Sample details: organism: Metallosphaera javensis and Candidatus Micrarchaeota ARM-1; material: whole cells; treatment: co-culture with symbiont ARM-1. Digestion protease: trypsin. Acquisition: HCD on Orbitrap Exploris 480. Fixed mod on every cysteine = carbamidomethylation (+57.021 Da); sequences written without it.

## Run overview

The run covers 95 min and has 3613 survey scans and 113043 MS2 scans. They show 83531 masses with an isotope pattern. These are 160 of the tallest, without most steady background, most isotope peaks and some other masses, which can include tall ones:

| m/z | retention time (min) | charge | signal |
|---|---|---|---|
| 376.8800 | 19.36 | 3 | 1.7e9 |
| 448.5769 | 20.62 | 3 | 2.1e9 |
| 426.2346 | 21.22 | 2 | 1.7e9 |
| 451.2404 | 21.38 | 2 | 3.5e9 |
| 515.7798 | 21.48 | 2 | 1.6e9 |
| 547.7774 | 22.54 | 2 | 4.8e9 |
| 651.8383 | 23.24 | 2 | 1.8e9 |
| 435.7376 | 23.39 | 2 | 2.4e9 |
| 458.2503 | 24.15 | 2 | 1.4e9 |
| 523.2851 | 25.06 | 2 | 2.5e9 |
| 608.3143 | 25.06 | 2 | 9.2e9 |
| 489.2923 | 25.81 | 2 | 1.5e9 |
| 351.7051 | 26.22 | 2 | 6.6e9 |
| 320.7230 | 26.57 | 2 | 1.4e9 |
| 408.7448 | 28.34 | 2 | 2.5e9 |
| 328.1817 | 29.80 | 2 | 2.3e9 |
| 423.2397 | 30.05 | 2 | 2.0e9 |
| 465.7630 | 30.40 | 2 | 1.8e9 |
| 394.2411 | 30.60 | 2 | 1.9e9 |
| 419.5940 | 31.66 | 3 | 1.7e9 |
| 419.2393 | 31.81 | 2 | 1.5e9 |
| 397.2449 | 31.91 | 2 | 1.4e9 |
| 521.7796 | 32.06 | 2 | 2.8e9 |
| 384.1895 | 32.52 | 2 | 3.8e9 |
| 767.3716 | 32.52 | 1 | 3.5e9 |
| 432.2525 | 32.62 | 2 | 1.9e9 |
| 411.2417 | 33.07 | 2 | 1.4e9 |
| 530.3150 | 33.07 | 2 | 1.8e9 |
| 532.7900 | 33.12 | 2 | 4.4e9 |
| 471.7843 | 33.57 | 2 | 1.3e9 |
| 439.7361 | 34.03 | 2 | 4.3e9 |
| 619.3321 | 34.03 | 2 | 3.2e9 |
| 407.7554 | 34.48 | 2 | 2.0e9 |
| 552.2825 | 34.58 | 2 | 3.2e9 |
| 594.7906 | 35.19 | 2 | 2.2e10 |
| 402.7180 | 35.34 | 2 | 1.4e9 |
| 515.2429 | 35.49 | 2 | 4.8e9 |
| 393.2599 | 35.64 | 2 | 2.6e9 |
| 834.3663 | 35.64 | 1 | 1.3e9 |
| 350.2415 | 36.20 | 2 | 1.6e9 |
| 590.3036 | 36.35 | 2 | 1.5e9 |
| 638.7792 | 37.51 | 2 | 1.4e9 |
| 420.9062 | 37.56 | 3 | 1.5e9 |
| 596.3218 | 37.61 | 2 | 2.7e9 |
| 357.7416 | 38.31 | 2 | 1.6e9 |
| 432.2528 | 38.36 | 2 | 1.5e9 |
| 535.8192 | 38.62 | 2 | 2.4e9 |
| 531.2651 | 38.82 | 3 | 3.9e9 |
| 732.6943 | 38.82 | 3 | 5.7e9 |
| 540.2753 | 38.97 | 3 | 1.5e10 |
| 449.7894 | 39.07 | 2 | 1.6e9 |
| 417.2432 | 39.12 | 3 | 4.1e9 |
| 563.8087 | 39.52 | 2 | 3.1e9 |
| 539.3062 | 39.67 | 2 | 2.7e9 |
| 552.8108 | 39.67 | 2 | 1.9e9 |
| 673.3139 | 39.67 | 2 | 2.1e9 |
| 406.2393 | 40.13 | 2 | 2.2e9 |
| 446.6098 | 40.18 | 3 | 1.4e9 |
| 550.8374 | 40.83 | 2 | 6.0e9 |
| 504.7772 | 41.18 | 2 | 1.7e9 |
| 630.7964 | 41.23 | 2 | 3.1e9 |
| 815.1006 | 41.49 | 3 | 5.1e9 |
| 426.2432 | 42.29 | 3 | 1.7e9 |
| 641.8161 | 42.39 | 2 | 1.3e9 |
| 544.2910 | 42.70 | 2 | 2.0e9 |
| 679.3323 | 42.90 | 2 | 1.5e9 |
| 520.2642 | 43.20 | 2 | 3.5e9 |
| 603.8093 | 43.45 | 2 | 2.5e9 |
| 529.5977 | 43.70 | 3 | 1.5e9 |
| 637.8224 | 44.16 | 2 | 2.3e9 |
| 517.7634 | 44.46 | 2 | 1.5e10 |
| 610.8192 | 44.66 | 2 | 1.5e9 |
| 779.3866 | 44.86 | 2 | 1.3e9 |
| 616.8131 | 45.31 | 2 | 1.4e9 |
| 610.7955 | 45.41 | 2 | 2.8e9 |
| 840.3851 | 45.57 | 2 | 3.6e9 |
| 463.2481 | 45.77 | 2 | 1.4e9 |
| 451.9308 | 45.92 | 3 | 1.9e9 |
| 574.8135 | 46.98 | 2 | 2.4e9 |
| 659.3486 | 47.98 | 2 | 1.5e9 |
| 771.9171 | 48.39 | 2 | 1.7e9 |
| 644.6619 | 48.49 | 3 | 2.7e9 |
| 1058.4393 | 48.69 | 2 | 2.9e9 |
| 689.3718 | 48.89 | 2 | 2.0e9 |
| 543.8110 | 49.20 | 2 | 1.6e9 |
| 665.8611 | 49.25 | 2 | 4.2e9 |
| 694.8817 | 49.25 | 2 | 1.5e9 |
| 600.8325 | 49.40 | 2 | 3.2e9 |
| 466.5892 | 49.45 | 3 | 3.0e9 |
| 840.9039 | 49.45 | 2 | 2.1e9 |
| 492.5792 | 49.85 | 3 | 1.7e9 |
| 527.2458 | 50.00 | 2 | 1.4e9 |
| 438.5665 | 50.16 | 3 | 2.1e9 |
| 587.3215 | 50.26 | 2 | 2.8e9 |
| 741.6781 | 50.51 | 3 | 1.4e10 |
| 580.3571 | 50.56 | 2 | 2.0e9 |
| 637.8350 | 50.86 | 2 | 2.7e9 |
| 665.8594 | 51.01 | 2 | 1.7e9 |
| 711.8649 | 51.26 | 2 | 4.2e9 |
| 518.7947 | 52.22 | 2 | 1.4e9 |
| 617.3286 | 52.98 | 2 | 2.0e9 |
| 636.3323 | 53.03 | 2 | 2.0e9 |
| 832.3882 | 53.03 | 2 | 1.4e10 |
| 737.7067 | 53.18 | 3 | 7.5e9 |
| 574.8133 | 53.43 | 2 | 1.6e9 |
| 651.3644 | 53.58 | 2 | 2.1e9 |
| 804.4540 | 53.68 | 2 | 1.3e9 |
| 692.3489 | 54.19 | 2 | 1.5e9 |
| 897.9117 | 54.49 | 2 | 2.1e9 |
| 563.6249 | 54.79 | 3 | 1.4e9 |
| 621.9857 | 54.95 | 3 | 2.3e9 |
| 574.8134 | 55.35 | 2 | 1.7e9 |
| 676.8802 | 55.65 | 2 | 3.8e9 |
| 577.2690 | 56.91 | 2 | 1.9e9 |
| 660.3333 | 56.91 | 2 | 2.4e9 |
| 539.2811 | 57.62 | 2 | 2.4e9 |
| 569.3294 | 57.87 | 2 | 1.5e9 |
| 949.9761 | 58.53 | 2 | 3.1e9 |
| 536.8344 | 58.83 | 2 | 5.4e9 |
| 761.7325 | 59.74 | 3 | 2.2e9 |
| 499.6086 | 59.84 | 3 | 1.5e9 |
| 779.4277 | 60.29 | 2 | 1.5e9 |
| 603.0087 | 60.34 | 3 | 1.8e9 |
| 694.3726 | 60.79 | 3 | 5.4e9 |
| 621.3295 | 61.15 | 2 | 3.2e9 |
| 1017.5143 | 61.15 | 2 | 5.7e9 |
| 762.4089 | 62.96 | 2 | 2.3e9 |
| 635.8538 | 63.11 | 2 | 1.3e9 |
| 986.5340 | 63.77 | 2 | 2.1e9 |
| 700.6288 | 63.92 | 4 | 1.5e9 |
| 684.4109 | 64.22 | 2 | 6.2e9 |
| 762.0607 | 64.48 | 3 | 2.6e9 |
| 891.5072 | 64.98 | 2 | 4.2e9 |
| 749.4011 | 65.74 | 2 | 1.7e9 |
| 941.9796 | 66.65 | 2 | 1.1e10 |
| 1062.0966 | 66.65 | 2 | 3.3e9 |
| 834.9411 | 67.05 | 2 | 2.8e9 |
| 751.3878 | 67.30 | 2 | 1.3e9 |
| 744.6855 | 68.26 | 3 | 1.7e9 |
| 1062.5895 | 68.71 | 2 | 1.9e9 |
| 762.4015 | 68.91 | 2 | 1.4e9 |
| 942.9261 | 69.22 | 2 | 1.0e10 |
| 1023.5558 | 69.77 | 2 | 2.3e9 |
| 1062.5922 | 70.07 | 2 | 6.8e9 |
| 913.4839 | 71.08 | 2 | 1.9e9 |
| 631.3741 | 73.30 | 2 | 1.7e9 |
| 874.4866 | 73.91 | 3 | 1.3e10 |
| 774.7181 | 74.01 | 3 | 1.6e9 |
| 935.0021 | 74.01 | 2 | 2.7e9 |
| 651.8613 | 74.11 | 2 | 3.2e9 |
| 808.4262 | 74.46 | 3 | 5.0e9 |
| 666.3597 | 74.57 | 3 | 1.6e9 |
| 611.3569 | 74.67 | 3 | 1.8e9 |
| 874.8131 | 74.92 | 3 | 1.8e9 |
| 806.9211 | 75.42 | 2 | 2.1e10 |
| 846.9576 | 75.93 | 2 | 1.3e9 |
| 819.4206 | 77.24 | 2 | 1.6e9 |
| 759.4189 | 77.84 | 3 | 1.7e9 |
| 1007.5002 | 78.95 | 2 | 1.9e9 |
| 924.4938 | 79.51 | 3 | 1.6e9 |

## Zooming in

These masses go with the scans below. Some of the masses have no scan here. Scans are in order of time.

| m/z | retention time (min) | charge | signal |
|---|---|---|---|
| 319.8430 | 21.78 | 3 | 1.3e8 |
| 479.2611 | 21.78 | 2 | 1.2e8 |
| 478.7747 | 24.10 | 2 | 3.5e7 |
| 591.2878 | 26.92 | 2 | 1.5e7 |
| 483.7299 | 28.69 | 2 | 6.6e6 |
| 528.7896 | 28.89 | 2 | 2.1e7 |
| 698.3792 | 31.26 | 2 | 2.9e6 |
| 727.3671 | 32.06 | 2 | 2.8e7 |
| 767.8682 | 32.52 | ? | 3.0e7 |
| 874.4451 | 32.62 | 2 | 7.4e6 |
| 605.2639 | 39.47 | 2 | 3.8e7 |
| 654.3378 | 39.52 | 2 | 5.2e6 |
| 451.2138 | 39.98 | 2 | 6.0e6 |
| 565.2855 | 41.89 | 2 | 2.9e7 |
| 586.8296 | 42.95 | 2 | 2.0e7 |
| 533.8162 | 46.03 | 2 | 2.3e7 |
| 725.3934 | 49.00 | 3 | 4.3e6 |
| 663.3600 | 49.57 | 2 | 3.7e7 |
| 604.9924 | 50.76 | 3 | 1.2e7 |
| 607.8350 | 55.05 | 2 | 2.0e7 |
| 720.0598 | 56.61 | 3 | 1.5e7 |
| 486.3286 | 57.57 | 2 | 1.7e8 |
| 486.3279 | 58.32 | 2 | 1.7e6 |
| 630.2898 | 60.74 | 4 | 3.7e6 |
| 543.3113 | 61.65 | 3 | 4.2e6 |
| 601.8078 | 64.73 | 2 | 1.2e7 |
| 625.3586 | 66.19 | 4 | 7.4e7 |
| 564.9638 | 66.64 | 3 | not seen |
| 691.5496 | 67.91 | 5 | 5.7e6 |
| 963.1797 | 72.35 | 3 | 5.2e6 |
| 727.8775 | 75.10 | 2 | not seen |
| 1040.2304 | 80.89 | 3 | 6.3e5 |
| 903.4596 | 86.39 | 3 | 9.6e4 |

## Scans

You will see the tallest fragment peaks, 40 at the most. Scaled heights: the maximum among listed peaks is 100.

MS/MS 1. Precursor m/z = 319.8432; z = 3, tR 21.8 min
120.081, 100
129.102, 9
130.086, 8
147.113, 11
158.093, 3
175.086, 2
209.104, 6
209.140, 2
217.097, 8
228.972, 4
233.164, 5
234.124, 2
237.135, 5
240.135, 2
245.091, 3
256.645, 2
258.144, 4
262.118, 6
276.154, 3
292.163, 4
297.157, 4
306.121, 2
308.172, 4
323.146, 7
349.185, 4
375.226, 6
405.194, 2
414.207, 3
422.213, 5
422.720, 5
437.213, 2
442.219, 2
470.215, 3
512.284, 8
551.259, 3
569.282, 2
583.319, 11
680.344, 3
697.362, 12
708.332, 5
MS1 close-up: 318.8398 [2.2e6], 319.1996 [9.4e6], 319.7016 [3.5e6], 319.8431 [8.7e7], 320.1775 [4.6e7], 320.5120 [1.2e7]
Identified fragments:
- 147.11: y1
- 276.15: y2
- 375.23: y3
- 512.28: y4
- 256.65: y4 2+
- 583.32: y5
- 292.16: y5 2+
- 697.36: y6
- 349.19: y6 2+
- 422.72: y7 2+
- 129.10: y1-H2O
- 130.09: y1-NH3
- 258.14: y2-H2O
- 680.34: y6-NH3
- 414.21: y7-NH3 2+
- 233.16: a2
- 209.10: int AH
- 209.14: int HV-CO
- 234.12: int FN-CO
- 237.14: int HV
- 262.12: int FN
- 308.17: int AHV
- 323.15: int NAH
- 422.21: int NAHV
- 437.21: int AHVE
- 470.22: int FNAH
- 120.08: imm(F)
Suggested sequence: LFNAHVEK
ID confidence: 99%
Runners-up: none in contention

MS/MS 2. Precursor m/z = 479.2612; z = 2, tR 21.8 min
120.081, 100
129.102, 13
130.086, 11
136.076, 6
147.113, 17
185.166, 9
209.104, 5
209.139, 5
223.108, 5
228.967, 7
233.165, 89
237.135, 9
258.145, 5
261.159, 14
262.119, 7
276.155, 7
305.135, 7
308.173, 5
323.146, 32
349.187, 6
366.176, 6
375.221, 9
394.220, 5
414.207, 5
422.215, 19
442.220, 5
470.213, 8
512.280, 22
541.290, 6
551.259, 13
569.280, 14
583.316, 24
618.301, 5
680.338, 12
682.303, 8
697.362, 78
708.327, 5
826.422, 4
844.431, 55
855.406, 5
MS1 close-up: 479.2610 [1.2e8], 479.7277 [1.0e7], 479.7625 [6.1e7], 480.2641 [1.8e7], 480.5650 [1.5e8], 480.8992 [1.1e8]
Same neutral mass as scan 1, at another charge and at about the same time. Shared peaks include that scan's y1, y2, y3, y4, y5, y6 and y6 2+.
Identified fragments:
- 147.11: y1
- 276.16: y2
- 375.22: y3
- 512.28: y4
- 583.32: y5
- 697.36: y6
- 349.19: y6 2+
- 844.43: y7
- 261.16: b2
- 129.10: y1-H2O
- 130.09: y1-NH3
- 258.15: y2-H2O
- 680.34: y6-NH3
- 826.42: y7-H2O
- 414.21: y7-NH3 2+
- 233.17: a2
- 209.10: int AH
- 209.14: int HV-CO
- 237.14: int HV
- 262.12: int FN
- 308.17: int AHV
- 323.15: int NAH
- 366.18: int HVE
- 422.22: int NAHV
- 470.21: int FNAH
- 120.08: imm(F)
Suggested sequence: LFNAHVEK
ID confidence: 99%
Runners-up: none in contention

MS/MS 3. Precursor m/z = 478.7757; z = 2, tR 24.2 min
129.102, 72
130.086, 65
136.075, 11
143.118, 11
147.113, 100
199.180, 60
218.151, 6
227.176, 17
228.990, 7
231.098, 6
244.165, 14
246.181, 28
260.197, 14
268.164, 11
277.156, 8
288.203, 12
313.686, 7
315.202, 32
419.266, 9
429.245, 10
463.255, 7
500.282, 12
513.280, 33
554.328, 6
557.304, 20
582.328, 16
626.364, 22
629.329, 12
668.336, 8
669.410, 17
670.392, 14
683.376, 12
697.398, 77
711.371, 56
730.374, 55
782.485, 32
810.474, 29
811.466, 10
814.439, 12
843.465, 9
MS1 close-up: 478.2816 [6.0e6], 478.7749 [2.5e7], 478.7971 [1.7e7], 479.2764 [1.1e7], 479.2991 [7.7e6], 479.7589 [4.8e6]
Identified fragments:
- 147.11: y1
- 246.18: y2
- 814.44: y6
- 419.27: b3
- 582.33: b4
- 711.37: b5
- 129.10: y1-H2O
- 130.09: y1-NH3
- 683.38: a5
- 136.08: imm(Y)
Suggested sequence: K[Methyl]YLYEVK
ID confidence: 90%
Runners-up: none in contention

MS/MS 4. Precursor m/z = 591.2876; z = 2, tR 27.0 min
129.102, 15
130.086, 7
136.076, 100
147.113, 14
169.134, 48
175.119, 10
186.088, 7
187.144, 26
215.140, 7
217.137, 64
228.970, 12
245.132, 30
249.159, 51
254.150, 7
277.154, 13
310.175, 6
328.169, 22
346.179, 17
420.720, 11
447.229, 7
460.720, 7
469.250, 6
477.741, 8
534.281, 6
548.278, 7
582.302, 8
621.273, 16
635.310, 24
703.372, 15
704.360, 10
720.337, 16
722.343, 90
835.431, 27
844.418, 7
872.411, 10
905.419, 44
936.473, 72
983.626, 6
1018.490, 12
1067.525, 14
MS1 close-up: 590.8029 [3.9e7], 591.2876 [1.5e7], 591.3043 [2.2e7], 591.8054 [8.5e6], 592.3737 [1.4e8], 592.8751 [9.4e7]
Identified fragments:
- 147.11: y1
- 621.27: y5
- 720.34: y6
- 905.42: y8
- 1018.49: y9
- 277.15: b2
- 129.10: y1-H2O
- 130.09: y1-NH3
- 249.16: a2
- 136.08: imm(Y)
Suggested sequence: YLGQVTDEEK
ID confidence: 99%
Runners-up: none in contention

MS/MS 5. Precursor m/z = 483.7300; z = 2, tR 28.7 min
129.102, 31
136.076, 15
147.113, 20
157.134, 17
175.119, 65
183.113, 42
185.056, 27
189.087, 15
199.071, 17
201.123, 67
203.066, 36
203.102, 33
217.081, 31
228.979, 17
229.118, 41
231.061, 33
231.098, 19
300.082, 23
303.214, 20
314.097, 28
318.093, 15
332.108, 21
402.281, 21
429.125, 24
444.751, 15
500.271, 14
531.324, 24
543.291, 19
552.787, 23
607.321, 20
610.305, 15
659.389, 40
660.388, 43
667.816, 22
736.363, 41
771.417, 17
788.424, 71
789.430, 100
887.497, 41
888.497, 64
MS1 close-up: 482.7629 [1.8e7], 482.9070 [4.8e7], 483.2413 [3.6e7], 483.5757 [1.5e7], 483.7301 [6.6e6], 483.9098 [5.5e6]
Identified fragments:
- 175.12: y1
- 607.32: y5
- 736.36: y6
- 231.10: b2
- 203.10: a2
Suggested sequence: TEEADVFR
ID confidence: 90%
Runners-up: none in contention

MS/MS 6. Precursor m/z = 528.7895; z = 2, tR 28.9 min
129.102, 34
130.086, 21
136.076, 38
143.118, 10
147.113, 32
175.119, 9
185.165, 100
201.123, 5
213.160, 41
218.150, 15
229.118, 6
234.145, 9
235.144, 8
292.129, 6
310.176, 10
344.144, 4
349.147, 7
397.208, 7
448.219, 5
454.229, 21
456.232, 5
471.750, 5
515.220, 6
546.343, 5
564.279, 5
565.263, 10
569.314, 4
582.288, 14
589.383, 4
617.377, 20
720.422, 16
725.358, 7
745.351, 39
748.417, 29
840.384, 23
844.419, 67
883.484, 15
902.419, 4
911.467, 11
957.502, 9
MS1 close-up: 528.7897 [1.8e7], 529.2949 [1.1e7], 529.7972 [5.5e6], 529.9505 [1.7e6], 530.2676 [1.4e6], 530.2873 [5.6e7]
Identified fragments:
- 147.11: y1
- 234.15: y2
- 397.21: y3
- 454.23: y4
- 582.29: y5
- 745.35: y6
- 844.42: y7
- 957.50: y8
- 213.16: b2
- 129.10: y1-H2O
- 130.09: y1-NH3
- 564.28: y5-H2O
- 565.26: y5-NH3
- 185.17: a2
- 292.13: int YQ
- 448.22: int VYQG
- 136.08: imm(Y)
Suggested sequence: VIVYQGYSK
ID confidence: 99%
Runners-up: none in contention

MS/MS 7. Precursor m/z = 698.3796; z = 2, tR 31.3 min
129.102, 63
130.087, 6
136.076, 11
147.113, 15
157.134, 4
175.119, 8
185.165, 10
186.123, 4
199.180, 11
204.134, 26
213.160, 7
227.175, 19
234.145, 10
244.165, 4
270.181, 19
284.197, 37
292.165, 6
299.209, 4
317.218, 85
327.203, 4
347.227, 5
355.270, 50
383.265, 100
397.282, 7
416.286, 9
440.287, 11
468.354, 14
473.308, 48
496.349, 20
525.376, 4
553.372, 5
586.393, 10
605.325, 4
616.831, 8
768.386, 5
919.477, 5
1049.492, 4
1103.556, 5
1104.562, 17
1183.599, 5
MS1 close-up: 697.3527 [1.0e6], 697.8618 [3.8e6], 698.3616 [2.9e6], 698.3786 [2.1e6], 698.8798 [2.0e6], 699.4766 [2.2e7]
Identified fragments:
- 147.11: y1
- 605.33: y5
- 768.39: y6
- 1183.60: y10
- 213.16: b2
- 129.10: y1-H2O
- 130.09: y1-NH3
- 185.17: a2
- 136.08: imm(Y)
Suggested sequence: VLTSNLYTQQTK
ID confidence: 75%
Runners-up: none in contention

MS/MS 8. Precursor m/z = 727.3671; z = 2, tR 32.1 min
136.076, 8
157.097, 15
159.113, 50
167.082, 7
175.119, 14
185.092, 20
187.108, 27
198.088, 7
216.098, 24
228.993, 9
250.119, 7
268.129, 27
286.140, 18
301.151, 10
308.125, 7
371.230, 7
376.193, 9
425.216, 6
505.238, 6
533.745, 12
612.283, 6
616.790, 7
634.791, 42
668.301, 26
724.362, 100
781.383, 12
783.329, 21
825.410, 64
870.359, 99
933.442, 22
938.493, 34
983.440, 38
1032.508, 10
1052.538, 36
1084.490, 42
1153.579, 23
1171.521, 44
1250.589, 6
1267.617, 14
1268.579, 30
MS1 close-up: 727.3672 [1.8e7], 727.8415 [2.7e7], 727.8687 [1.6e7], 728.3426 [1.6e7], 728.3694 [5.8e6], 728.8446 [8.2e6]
Identified fragments:
- 175.12: y1
- 425.22: y3
- 724.36: y6
- 825.41: y7
- 938.49: y8
- 1052.54: y9
- 1153.58: y10
- 1267.62: y11
- 187.11: b2
- 301.15: b3
- 1250.59: y11-NH3
- 159.11: a2
- 198.09: int NT-H2O
- 216.10: int NT
- 136.08: imm(Y)
Suggested sequence: SVNTNLTPTTSYR
ID confidence: 99%
Runners-up: none in contention

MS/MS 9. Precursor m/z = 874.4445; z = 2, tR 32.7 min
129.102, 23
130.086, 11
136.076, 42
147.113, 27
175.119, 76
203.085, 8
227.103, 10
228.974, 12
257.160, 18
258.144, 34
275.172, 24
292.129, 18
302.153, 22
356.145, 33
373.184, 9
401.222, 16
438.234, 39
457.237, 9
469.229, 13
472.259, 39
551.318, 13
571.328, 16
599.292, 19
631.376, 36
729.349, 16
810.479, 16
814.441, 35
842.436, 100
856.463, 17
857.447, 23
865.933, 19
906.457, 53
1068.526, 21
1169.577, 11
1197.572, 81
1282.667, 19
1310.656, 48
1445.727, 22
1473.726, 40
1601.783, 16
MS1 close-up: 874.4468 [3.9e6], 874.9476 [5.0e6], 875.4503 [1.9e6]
Identified fragments: nothing assigned
Suggested sequence: no peptide assigned

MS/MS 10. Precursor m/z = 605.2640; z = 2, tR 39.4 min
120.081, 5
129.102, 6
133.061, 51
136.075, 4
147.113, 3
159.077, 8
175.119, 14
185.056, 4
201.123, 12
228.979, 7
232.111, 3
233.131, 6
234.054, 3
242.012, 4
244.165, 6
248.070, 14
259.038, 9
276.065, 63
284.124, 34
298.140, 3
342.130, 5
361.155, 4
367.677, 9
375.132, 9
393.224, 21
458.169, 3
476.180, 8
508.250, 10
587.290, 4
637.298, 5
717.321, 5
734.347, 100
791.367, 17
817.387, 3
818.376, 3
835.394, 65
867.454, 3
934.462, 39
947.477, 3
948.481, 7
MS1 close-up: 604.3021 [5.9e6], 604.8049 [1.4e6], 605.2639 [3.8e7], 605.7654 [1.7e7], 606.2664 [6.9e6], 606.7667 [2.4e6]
Identified fragments:
- 175.12: y1
- 393.22: y3
- 508.25: y4
- 637.30: y5
- 734.35: y6
- 367.68: y6 2+
- 835.39: y7
- 934.46: y8
- 276.07: b2
- 375.13: b3
- 476.18: b4
- 717.32: y6-NH3
- 817.39: y7-H2O
- 458.17: b4-H2O
- 248.07: a2
- 201.12: int VT
- 342.13: int PED
- 361.16: int CVT
- 120.08: imm(F)
Suggested sequence: DCVTPEDFAR
ID confidence: 99%
Runners-up: none in contention

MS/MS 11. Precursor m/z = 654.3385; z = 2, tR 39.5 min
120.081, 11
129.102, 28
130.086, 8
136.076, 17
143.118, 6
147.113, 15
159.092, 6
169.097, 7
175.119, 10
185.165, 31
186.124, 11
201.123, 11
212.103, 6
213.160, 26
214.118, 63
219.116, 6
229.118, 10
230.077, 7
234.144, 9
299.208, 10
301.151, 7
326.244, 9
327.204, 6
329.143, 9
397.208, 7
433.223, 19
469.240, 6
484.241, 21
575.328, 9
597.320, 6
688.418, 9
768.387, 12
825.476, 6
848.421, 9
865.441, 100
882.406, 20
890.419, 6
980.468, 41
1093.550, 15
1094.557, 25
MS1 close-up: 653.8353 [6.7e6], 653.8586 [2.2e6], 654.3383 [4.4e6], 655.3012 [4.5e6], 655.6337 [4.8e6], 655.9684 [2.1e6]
Identified fragments:
- 147.11: y1
- 234.14: y2
- 397.21: y3
- 484.24: y4
- 597.32: y5
- 768.39: y7
- 865.44: y8
- 433.22: y8 2+
- 980.47: y9
- 1093.55: y10
- 214.12: b3
- 327.20: b4
- 129.10: y1-H2O
- 130.09: y1-NH3
- 848.42: y8-NH3
- 186.12: a3
- 299.21: a4
- 185.17: int VI-CO
- 201.12: int LS
- 212.10: int PN
- 213.16: int VI
- 229.12: int ID
- 469.24: int PNGLS
- 136.08: imm(Y)
- 1094.56: y10 isotope
Suggested sequence: GGVIDPNGLSYSK with an M+1 precursor
ID confidence: 99%
Runners-up: none in contention

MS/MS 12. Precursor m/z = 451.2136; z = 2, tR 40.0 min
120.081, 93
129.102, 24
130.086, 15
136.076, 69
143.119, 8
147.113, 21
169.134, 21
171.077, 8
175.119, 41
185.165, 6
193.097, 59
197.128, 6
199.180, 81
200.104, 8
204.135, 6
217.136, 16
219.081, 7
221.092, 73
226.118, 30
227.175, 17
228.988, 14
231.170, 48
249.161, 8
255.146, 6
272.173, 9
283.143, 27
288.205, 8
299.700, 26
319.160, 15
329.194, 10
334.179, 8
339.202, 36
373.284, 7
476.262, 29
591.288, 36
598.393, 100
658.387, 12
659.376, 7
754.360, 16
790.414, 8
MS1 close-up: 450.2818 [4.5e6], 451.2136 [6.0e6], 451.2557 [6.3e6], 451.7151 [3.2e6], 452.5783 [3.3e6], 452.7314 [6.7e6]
Identified fragments:
- 175.12: y1
- 272.17: y2
- 329.19: y3
- 476.26: y4
- 591.29: y5
- 754.36: y6
- 255.15: y2-NH3
- 283.14: a2
- 120.08: imm(F)
- 136.08: imm(Y)
Suggested sequence: FYDFGPR
ID confidence: 99%
Runners-up: none in contention

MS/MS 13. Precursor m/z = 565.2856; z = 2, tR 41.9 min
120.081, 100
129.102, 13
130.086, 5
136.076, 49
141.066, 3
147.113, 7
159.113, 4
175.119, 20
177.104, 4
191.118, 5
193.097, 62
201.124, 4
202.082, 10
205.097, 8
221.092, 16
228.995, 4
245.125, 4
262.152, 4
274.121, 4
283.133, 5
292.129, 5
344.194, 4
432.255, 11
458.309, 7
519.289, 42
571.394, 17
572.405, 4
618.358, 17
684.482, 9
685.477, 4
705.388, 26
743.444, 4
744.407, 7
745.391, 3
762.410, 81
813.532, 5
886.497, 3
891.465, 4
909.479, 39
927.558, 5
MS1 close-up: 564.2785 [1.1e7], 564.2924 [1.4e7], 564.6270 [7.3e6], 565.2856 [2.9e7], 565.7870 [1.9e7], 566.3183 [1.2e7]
Identified fragments:
- 175.12: y1
- 262.15: y2
- 432.26: y4
- 519.29: y5
- 618.36: y6
- 705.39: y7
- 762.41: y8
- 909.48: y9
- 221.09: b2
- 245.13: y2-NH3
- 344.19: y7-H2O 2+
- 744.41: y8-H2O
- 745.39: y8-NH3
- 891.47: y9-H2O
- 193.10: a2
- 177.10: int FG-CO
- 201.12: int LS
- 205.10: int FG
- 274.12: int FGS-H2O
- 292.13: int FGS
- 120.08: imm(F)
- 136.08: imm(Y)
Suggested sequence: GYFGSVSGLSR
ID confidence: 99%
Runners-up: none in contention

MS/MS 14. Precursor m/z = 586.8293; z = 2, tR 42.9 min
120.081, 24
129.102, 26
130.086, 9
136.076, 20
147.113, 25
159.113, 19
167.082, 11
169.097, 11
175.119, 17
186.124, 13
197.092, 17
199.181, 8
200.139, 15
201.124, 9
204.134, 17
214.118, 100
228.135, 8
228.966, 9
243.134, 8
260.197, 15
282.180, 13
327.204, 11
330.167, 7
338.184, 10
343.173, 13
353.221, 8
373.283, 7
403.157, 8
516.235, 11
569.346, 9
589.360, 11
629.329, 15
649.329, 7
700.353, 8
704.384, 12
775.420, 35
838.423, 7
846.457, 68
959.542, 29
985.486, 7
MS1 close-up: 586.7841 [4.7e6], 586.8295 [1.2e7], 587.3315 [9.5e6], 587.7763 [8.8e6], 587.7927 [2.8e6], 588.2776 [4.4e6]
Identified fragments:
- 147.11: y1
- 260.20: y2
- 373.28: y3
- 589.36: y5
- 704.38: y6
- 775.42: y7
- 846.46: y8
- 959.54: y9
- 214.12: b2
- 327.20: b3
- 129.10: y1-H2O
- 130.09: y1-NH3
- 197.09: b2-NH3
- 186.12: a2
- 200.14: int NI-CO
- 228.14: int NI
- 243.13: int EL
- 330.17: int SEL
Suggested sequence: VNIAADSELIK
ID confidence: 99%
Runners-up: none in contention

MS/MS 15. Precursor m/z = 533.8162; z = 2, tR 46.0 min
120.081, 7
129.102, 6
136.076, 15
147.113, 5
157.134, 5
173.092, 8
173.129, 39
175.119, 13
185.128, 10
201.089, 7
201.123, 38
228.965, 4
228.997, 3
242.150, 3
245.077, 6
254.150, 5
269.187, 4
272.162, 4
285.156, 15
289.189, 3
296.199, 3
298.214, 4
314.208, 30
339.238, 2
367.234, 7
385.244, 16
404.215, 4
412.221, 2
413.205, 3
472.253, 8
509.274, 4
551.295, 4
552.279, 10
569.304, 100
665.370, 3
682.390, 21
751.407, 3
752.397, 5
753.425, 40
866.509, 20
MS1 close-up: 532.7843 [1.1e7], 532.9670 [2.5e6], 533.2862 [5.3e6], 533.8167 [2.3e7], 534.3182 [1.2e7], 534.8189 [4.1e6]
Identified fragments:
- 175.12: y1
- 472.25: y4
- 569.30: y5
- 285.16: y5 2+
- 682.39: y6
- 753.43: y7
- 866.51: y8
- 201.12: b2
- 314.21: b3
- 385.24: b4
- 551.30: y5-H2O
- 552.28: y5-NH3
- 296.20: b3-H2O
- 367.23: b4-H2O
- 173.13: a2
- 157.13: int LA-CO
- 173.09: int AE-CO
- 185.13: int LA
- 201.09: int AE
- 298.21: int LLA
Suggested sequence: SLLALPPAER
ID confidence: 98%
Runners-up: none in contention

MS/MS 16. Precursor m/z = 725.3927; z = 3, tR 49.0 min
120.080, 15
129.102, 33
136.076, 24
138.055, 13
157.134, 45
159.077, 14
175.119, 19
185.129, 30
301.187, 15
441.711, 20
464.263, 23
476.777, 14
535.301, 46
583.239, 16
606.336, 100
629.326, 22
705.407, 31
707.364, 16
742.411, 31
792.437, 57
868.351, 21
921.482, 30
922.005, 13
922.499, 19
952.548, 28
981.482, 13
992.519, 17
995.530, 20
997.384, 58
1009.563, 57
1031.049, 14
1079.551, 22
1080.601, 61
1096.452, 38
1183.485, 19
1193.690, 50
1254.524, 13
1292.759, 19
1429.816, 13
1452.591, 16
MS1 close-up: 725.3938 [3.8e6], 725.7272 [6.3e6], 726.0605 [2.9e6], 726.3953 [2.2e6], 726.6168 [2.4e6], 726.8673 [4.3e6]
Identified fragments:
- 301.19: y3
- 629.33: y6
- 742.41: y7
- 952.55: y9
- 476.78: y9 2+
- 1009.56: y10
- 1080.60: y11
- 1193.69: y12
- 1292.76: y13
- 1429.82: y14
- 922.01: y18 2+
- 995.53: y19 2+
- 1031.05: y20 2+
- 185.13: b2
- 441.71: b8 2+
- 981.48: b9
- 129.10: y1-H2O
- 157.13: a2
- 464.26: int QVHV
- 922.50: y18 2+ isotope
Suggested sequence: LAM[Oxidation]EGQVHVIAGPLLEQAGPK
ID confidence: 99%
Runners-up: none in contention

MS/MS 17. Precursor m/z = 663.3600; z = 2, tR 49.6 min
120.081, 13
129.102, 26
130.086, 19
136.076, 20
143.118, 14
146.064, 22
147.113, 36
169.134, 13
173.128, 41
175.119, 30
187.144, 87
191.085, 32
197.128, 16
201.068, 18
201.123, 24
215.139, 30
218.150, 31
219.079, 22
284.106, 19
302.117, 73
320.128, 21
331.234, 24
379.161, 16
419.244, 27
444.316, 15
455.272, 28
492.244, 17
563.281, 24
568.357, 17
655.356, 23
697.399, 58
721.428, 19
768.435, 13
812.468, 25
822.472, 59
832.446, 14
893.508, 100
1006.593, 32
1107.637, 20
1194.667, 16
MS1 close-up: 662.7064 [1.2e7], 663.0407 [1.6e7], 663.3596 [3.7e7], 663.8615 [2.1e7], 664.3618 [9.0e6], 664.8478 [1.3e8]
Identified fragments:
- 147.11: y1
- 218.15: y2
- 331.23: y3
- 444.32: y4
- 721.43: y6
- 822.47: y7
- 893.51: y8
- 1006.59: y9
- 1107.64: y10
- 1194.67: y11
- 219.08: b2
- 320.13: b3
- 129.10: y1-H2O
- 130.09: y1-NH3
- 201.12: y2-NH3
- 201.07: b2-H2O
- 302.12: b3-H2O
- 191.09: a2
- 187.14: int TL-CO
- 197.13: int TL-H2O
- 215.14: int TL
- 379.16: int TNY
- 492.24: int TNYL
- 136.08: imm(Y)
Suggested sequence: MSTLATNYLIAK
ID confidence: 99%
Runners-up: none in contention

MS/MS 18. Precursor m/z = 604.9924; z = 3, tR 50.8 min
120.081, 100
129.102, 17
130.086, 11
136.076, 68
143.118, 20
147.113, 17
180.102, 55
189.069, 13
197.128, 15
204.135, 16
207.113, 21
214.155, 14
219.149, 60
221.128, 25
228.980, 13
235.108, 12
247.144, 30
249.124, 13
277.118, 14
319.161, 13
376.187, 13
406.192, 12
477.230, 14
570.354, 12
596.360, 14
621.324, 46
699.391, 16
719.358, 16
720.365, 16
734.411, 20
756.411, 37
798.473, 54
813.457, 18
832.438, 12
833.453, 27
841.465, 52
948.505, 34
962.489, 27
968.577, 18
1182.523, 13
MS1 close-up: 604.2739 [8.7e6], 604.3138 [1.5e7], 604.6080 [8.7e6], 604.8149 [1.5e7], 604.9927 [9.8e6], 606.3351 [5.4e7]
Identified fragments:
- 813.46: y7
- 570.35: y10 2+
- 699.39: y12 2+
- 756.41: y13 2+
- 841.47: y15 2+
- 189.07: b2
Suggested sequence: MGLNEELAK[Methyl]QVLNSPR
ID confidence: 35%
Runners-up: none in contention

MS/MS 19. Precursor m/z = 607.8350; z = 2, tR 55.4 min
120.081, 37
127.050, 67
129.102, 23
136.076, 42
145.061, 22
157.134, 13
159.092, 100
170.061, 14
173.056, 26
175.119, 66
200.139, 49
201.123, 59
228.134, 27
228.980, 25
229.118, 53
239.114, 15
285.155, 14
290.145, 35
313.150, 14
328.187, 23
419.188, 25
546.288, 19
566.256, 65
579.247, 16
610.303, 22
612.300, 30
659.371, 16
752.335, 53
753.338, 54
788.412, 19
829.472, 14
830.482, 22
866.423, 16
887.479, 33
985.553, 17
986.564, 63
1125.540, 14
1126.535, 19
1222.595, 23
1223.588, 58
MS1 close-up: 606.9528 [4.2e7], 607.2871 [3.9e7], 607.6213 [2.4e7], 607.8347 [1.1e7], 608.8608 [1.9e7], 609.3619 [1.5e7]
Identified fragments:
- 546.29: y5
- 659.37: y6
- 788.41: y7
- 887.48: y8
- 229.12: b2
- 328.19: b3
- 129.10: y1-H2O
- 201.12: a2
- 285.16: int GVQ
Suggested sequence: DLVVELGVQDK
ID confidence: 99%
Runners-up: none in contention

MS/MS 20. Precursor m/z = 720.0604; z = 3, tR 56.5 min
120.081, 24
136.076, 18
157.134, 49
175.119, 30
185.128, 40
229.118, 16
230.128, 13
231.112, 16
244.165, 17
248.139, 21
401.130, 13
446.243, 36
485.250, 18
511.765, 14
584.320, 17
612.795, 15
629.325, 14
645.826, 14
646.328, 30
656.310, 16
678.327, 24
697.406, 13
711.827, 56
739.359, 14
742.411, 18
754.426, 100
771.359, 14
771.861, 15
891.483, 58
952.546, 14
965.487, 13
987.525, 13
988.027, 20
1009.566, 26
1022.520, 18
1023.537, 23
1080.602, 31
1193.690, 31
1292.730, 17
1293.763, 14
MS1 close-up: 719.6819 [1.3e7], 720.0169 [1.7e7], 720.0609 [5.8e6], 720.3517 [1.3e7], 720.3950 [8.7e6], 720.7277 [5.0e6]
Against scan 16, the neutral mass is about 16.00 Da lighter. Recurring here: that scan's b2, y6, y7, y9, y10, y11 and y12. Shifted by that mass, divided by the ion's charge: that scan's b9 to 965.49, y19 2+ to 987.53.
Identified fragments:
- 244.17: y2
- 629.33: y6
- 742.41: y7
- 952.55: y9
- 1009.57: y10
- 1080.60: y11
- 1193.69: y12
- 987.53: y19 2+
- 185.13: b2
- 965.49: b9
- 157.13: a2
- 988.03: y19 2+ isotope
Suggested sequence: LAMEGQVHVIAGPLLEQAGPK
ID confidence: 90%
Runners-up: none in contention

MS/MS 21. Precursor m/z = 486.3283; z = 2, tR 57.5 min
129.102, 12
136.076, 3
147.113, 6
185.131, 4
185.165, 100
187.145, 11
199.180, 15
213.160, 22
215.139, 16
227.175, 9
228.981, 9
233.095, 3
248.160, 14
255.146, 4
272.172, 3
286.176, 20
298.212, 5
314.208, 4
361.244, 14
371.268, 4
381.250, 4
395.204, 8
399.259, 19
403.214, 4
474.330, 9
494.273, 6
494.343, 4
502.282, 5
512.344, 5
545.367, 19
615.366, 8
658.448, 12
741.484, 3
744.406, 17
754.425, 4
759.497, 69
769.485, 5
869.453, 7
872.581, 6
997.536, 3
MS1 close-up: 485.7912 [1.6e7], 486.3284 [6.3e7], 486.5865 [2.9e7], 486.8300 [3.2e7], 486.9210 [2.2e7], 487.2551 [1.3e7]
Identified fragments:
- 147.11: y1
- 248.16: y2
- 361.24: y3
- 474.33: y4
- 545.37: y5
- 658.45: y6
- 759.50: y7
- 872.58: y8
- 213.16: b2
- 314.21: b3
- 129.10: y1-H2O
- 741.48: y7-H2O
- 185.17: a2
- 187.15: int LT-CO
- 199.18: int LL-CO
- 215.14: int LT
- 227.18: int LL
- 286.18: int TLA
- 298.21: int LAL
- 399.26: int LTLA
Suggested sequence: VLTLALLTK
ID confidence: 99%
Runners-up: none in contention

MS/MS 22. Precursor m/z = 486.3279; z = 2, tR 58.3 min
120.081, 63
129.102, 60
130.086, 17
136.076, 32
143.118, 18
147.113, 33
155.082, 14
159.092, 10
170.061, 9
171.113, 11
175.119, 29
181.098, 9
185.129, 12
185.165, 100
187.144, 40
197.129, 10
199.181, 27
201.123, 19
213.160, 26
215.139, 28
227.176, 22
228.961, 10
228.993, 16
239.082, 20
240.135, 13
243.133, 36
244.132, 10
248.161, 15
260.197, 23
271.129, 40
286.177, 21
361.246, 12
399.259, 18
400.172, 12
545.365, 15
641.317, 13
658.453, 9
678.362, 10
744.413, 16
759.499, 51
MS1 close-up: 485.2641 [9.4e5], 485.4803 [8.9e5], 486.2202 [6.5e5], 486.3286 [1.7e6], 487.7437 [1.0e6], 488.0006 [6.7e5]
Same precursor as scan 21. The peaks in common include scan 21's b2, y1, y2, y3, y5, y6 and y7.
Identified fragments:
- 147.11: y1
- 248.16: y2
- 361.25: y3
- 545.37: y5
- 658.45: y6
- 759.50: y7
- 213.16: b2
- 129.10: y1-H2O
- 130.09: y1-NH3
- 185.17: a2
- 286.18: int TLA
- 399.26: int LTLA
Suggested sequence: VLTLALLTK
ID confidence: 95%
Runners-up: none in contention

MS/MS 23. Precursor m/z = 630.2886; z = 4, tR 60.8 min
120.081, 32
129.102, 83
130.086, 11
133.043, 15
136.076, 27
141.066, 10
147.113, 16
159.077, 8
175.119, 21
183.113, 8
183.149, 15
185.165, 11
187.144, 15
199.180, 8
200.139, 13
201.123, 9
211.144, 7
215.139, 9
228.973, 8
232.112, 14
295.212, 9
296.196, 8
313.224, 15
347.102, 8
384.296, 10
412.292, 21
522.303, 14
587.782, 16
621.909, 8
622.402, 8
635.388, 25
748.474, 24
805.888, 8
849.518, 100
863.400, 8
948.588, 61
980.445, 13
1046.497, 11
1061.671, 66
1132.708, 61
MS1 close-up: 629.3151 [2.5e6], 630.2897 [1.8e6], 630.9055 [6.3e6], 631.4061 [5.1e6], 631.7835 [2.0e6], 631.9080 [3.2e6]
Identified fragments:
- 147.11: y1
- 587.78: y9 2+
- 805.89: y13 2+
- 863.40: y14 2+
- 980.45: y16 2+
- 347.10: b3
- 129.10: y1-H2O
- 130.09: y1-NH3
- 159.08: a2
- 120.08: imm(F)
- 133.04: imm(C(cam))
- 136.08: imm(Y)
Suggested sequence: ADCVLSFDAHLDLRDEYMGYK
ID confidence: 90%
Runners-up: none in contention

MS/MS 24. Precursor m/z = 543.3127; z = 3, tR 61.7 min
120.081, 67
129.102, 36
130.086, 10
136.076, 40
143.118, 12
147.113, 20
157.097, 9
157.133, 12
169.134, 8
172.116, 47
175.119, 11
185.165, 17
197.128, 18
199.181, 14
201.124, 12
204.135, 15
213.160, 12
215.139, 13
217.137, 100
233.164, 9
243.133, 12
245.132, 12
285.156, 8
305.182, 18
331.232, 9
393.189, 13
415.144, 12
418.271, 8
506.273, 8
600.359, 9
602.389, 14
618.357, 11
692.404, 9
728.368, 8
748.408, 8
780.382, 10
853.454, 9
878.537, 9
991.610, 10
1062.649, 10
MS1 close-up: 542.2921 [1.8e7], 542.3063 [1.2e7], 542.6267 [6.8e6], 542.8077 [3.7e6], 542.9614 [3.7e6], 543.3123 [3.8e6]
Identified fragments:
- 147.11: y1
- 204.14: y2
- 305.18: y3
- 418.27: y4
- 602.39: y6
- 878.54: y8
- 991.61: y9
- 1062.65: y10
- 600.36: y11 2+
- 692.40: y13 2+
- 245.13: b2
- 129.10: y1-H2O
- 130.09: y1-NH3
- 201.12: y4-NH3 2+
- 217.14: a2
- 197.13: int LT-H2O
- 215.14: int LT
- 393.19: int PSHA
- 506.27: int PSHAI
- 136.08: imm(Y)
Suggested sequence: MIPSHAIYLALLTGK
ID confidence: 99%
Runners-up: none in contention

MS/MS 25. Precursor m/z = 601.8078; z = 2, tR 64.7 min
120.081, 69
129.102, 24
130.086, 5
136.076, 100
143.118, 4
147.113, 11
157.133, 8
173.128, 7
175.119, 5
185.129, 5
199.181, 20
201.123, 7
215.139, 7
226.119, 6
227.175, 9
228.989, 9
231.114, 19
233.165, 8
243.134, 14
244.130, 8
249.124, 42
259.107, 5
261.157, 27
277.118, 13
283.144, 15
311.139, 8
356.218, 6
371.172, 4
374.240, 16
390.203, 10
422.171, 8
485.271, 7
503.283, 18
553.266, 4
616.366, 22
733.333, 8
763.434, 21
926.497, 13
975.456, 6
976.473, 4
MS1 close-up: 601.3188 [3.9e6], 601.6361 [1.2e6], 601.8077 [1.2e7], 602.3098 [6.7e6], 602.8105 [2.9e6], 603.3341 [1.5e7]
Identified fragments:
- 147.11: y1
- 261.16: y2
- 374.24: y3
- 503.28: y4
- 616.37: y5
- 763.43: y6
- 926.50: y7
- 277.12: b2
- 129.10: y1-H2O
- 130.09: y1-NH3
- 244.13: y2-NH3
- 485.27: y4-H2O
- 259.11: b2-H2O
- 422.17: b3-H2O
- 249.12: a2
- 215.14: int LE-CO
- 243.13: int LE
- 283.14: int FY-CO
- 311.14: int FY
- 356.22: int LEL
- 390.20: int FLE
- 553.27: int YFLE
- 120.08: imm(F)
- 136.08: imm(Y)
Suggested sequence: EFYFLELNK
ID confidence: 90%
Runners-up: EFYFLEINK (confidence 10%)

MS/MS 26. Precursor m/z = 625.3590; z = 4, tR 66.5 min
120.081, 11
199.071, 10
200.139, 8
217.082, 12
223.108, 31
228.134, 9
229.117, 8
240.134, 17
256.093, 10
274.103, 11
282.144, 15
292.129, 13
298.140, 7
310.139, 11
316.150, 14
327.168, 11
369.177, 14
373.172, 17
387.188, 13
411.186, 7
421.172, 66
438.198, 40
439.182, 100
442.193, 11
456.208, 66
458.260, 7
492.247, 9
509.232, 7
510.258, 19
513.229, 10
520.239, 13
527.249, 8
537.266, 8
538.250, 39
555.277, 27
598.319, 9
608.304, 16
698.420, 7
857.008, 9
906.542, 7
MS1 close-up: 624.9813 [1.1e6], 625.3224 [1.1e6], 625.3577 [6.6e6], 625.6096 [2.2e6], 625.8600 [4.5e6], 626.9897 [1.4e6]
Identified fragments: nothing assigned
Suggested sequence: unassigned

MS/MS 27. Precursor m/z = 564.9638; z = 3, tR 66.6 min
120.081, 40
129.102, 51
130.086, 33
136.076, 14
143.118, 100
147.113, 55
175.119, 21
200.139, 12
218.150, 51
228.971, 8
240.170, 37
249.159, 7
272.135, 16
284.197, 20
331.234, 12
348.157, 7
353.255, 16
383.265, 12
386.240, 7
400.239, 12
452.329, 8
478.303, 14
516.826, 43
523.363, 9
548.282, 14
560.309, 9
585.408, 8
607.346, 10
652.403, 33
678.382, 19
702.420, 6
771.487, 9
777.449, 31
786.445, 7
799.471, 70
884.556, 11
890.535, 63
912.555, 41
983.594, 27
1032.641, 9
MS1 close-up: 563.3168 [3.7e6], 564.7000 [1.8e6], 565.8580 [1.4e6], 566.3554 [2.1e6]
Identified fragments:
- 175.12: y1
- 786.45: y7
- 607.35: y11 2+
- 120.08: imm(F)
Suggested sequence: EMAFDLAKAINAEIR with an M+1 precursor
ID confidence: 40%
Runners-up: SIKM[Oxidation]SEDEINKALAK (confidence 20%)

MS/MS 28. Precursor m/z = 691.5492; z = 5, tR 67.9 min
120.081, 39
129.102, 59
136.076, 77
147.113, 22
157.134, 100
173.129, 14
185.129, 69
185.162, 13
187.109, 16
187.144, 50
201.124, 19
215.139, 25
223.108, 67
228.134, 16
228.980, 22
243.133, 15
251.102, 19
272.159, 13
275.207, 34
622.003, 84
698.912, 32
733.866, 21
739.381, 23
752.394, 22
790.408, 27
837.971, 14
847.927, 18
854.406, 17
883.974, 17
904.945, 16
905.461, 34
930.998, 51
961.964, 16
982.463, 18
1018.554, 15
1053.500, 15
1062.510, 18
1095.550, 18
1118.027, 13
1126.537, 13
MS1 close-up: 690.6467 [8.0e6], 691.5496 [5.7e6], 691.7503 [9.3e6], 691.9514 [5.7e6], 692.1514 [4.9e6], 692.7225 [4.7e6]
Identified fragments: nothing assigned
Suggested sequence: no reliable match

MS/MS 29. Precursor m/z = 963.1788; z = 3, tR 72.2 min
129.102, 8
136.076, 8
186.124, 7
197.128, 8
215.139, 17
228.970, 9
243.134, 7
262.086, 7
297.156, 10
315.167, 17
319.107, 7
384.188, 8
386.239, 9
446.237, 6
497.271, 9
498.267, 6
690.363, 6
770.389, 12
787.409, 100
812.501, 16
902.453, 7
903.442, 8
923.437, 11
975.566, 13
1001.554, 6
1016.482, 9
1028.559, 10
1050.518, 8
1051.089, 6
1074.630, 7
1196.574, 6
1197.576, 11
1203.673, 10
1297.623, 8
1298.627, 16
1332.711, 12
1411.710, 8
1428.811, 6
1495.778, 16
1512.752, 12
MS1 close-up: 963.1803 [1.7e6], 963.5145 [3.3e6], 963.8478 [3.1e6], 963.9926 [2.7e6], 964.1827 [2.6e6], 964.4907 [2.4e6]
Identified fragments: nothing assigned
Suggested sequence: no peptide assigned

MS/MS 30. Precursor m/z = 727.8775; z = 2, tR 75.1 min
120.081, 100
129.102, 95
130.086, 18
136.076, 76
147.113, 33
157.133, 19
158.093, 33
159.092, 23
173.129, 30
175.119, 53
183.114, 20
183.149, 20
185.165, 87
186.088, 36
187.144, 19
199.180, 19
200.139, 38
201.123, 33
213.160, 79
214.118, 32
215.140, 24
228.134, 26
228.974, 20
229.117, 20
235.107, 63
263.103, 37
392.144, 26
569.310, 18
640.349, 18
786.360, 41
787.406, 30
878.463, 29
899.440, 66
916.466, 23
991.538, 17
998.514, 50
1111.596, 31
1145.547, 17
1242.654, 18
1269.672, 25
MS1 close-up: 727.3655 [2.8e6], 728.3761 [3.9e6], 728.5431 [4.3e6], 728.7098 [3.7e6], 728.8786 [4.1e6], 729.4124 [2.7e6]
Identified fragments:
- 175.12: y1
- 786.36: y6
- 899.44: y7
- 998.51: y8
- 1111.60: y9
- 1269.67: y11
- 186.09: b2
- 158.09: a2
- 120.08: imm(F)
Suggested sequence: NAGTLVIFMFADR
ID confidence: 99%
Runners-up: none in contention

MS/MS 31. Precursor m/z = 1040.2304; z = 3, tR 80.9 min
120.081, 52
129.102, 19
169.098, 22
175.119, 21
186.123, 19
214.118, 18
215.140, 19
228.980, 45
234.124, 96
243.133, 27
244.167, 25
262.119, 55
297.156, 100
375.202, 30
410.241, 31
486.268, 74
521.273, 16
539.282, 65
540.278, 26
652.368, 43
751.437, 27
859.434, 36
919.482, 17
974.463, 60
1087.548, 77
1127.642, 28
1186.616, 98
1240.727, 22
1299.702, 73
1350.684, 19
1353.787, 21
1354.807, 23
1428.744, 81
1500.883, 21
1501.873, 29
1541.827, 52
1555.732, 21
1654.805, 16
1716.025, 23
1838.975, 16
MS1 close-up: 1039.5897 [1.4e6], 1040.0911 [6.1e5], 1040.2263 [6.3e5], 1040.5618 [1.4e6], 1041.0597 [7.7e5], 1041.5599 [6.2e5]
Identified fragments:
- 244.17: y2
- 1127.64: y10
- 1240.73: y11
- 1500.88: y13
- 262.12: b2
- 375.20: b3
- 129.10: y1-H2O
- 234.12: a2
- 120.08: imm(F)
- 1501.87: y13 isotope
Suggested sequence: NFLDENVSDATVVTLFLLTNANELLKPK
ID confidence: 90%
Runners-up: none in contention

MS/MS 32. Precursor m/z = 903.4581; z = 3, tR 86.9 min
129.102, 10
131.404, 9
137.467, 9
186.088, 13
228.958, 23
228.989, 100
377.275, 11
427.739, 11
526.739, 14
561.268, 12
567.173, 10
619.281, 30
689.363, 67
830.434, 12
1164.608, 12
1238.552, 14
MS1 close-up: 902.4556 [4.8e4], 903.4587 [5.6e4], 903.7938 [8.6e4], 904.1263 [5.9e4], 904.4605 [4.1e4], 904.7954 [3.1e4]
Identified fragments: nothing assigned
Suggested sequence: no confident match

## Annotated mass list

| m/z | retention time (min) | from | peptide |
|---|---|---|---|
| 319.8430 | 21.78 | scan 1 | LFNAHVEK |
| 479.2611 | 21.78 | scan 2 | LFNAHVEK |
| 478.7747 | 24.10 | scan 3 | K[Methyl]YLYEVK |
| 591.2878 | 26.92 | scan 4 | YLGQVTDEEK |
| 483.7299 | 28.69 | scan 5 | TEEADVFR |
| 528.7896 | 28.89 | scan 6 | VIVYQGYSK |
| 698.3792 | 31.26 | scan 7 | VLTSNLYTQQTK (uncertain) |
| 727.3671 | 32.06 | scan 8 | SVNTNLTPTTSYR |
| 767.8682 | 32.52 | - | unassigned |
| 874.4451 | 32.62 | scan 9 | unassigned |
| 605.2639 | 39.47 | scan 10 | DCVTPEDFAR |
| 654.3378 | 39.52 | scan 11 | GGVIDPNGLSYSK with an M+1 precursor |
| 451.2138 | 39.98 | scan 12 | FYDFGPR |
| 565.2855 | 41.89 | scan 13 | GYFGSVSGLSR |
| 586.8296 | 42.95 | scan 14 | VNIAADSELIK |
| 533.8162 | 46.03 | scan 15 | SLLALPPAER |
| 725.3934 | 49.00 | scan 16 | LAM[Oxidation]EGQVHVIAGPLLEQAGPK |
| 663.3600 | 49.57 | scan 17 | MSTLATNYLIAK |
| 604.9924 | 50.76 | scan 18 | MGLNEELAK[Methyl]QVLNSPR (only a guess) |
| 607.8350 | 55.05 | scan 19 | DLVVELGVQDK |
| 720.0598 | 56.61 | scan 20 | LAMEGQVHVIAGPLLEQAGPK |
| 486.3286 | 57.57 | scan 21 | VLTLALLTK |
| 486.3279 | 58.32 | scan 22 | VLTLALLTK |
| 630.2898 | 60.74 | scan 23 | ADCVLSFDAHLDLRDEYMGYK |
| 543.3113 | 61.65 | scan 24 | MIPSHAIYLALLTGK |
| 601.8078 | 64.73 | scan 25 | EFYFLELNK |
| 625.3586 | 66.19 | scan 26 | unassigned |
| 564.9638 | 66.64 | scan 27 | EMAFDLAKAINAEIR with an M+1 precursor (only a guess) |
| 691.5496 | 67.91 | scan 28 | unassigned |
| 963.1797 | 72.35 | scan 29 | unassigned |
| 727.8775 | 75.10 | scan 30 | NAGTLVIFMFADR |
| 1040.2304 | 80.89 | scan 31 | NFLDENVSDATVVTLFLLTNANELLKPK |
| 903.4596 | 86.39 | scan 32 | unassigned |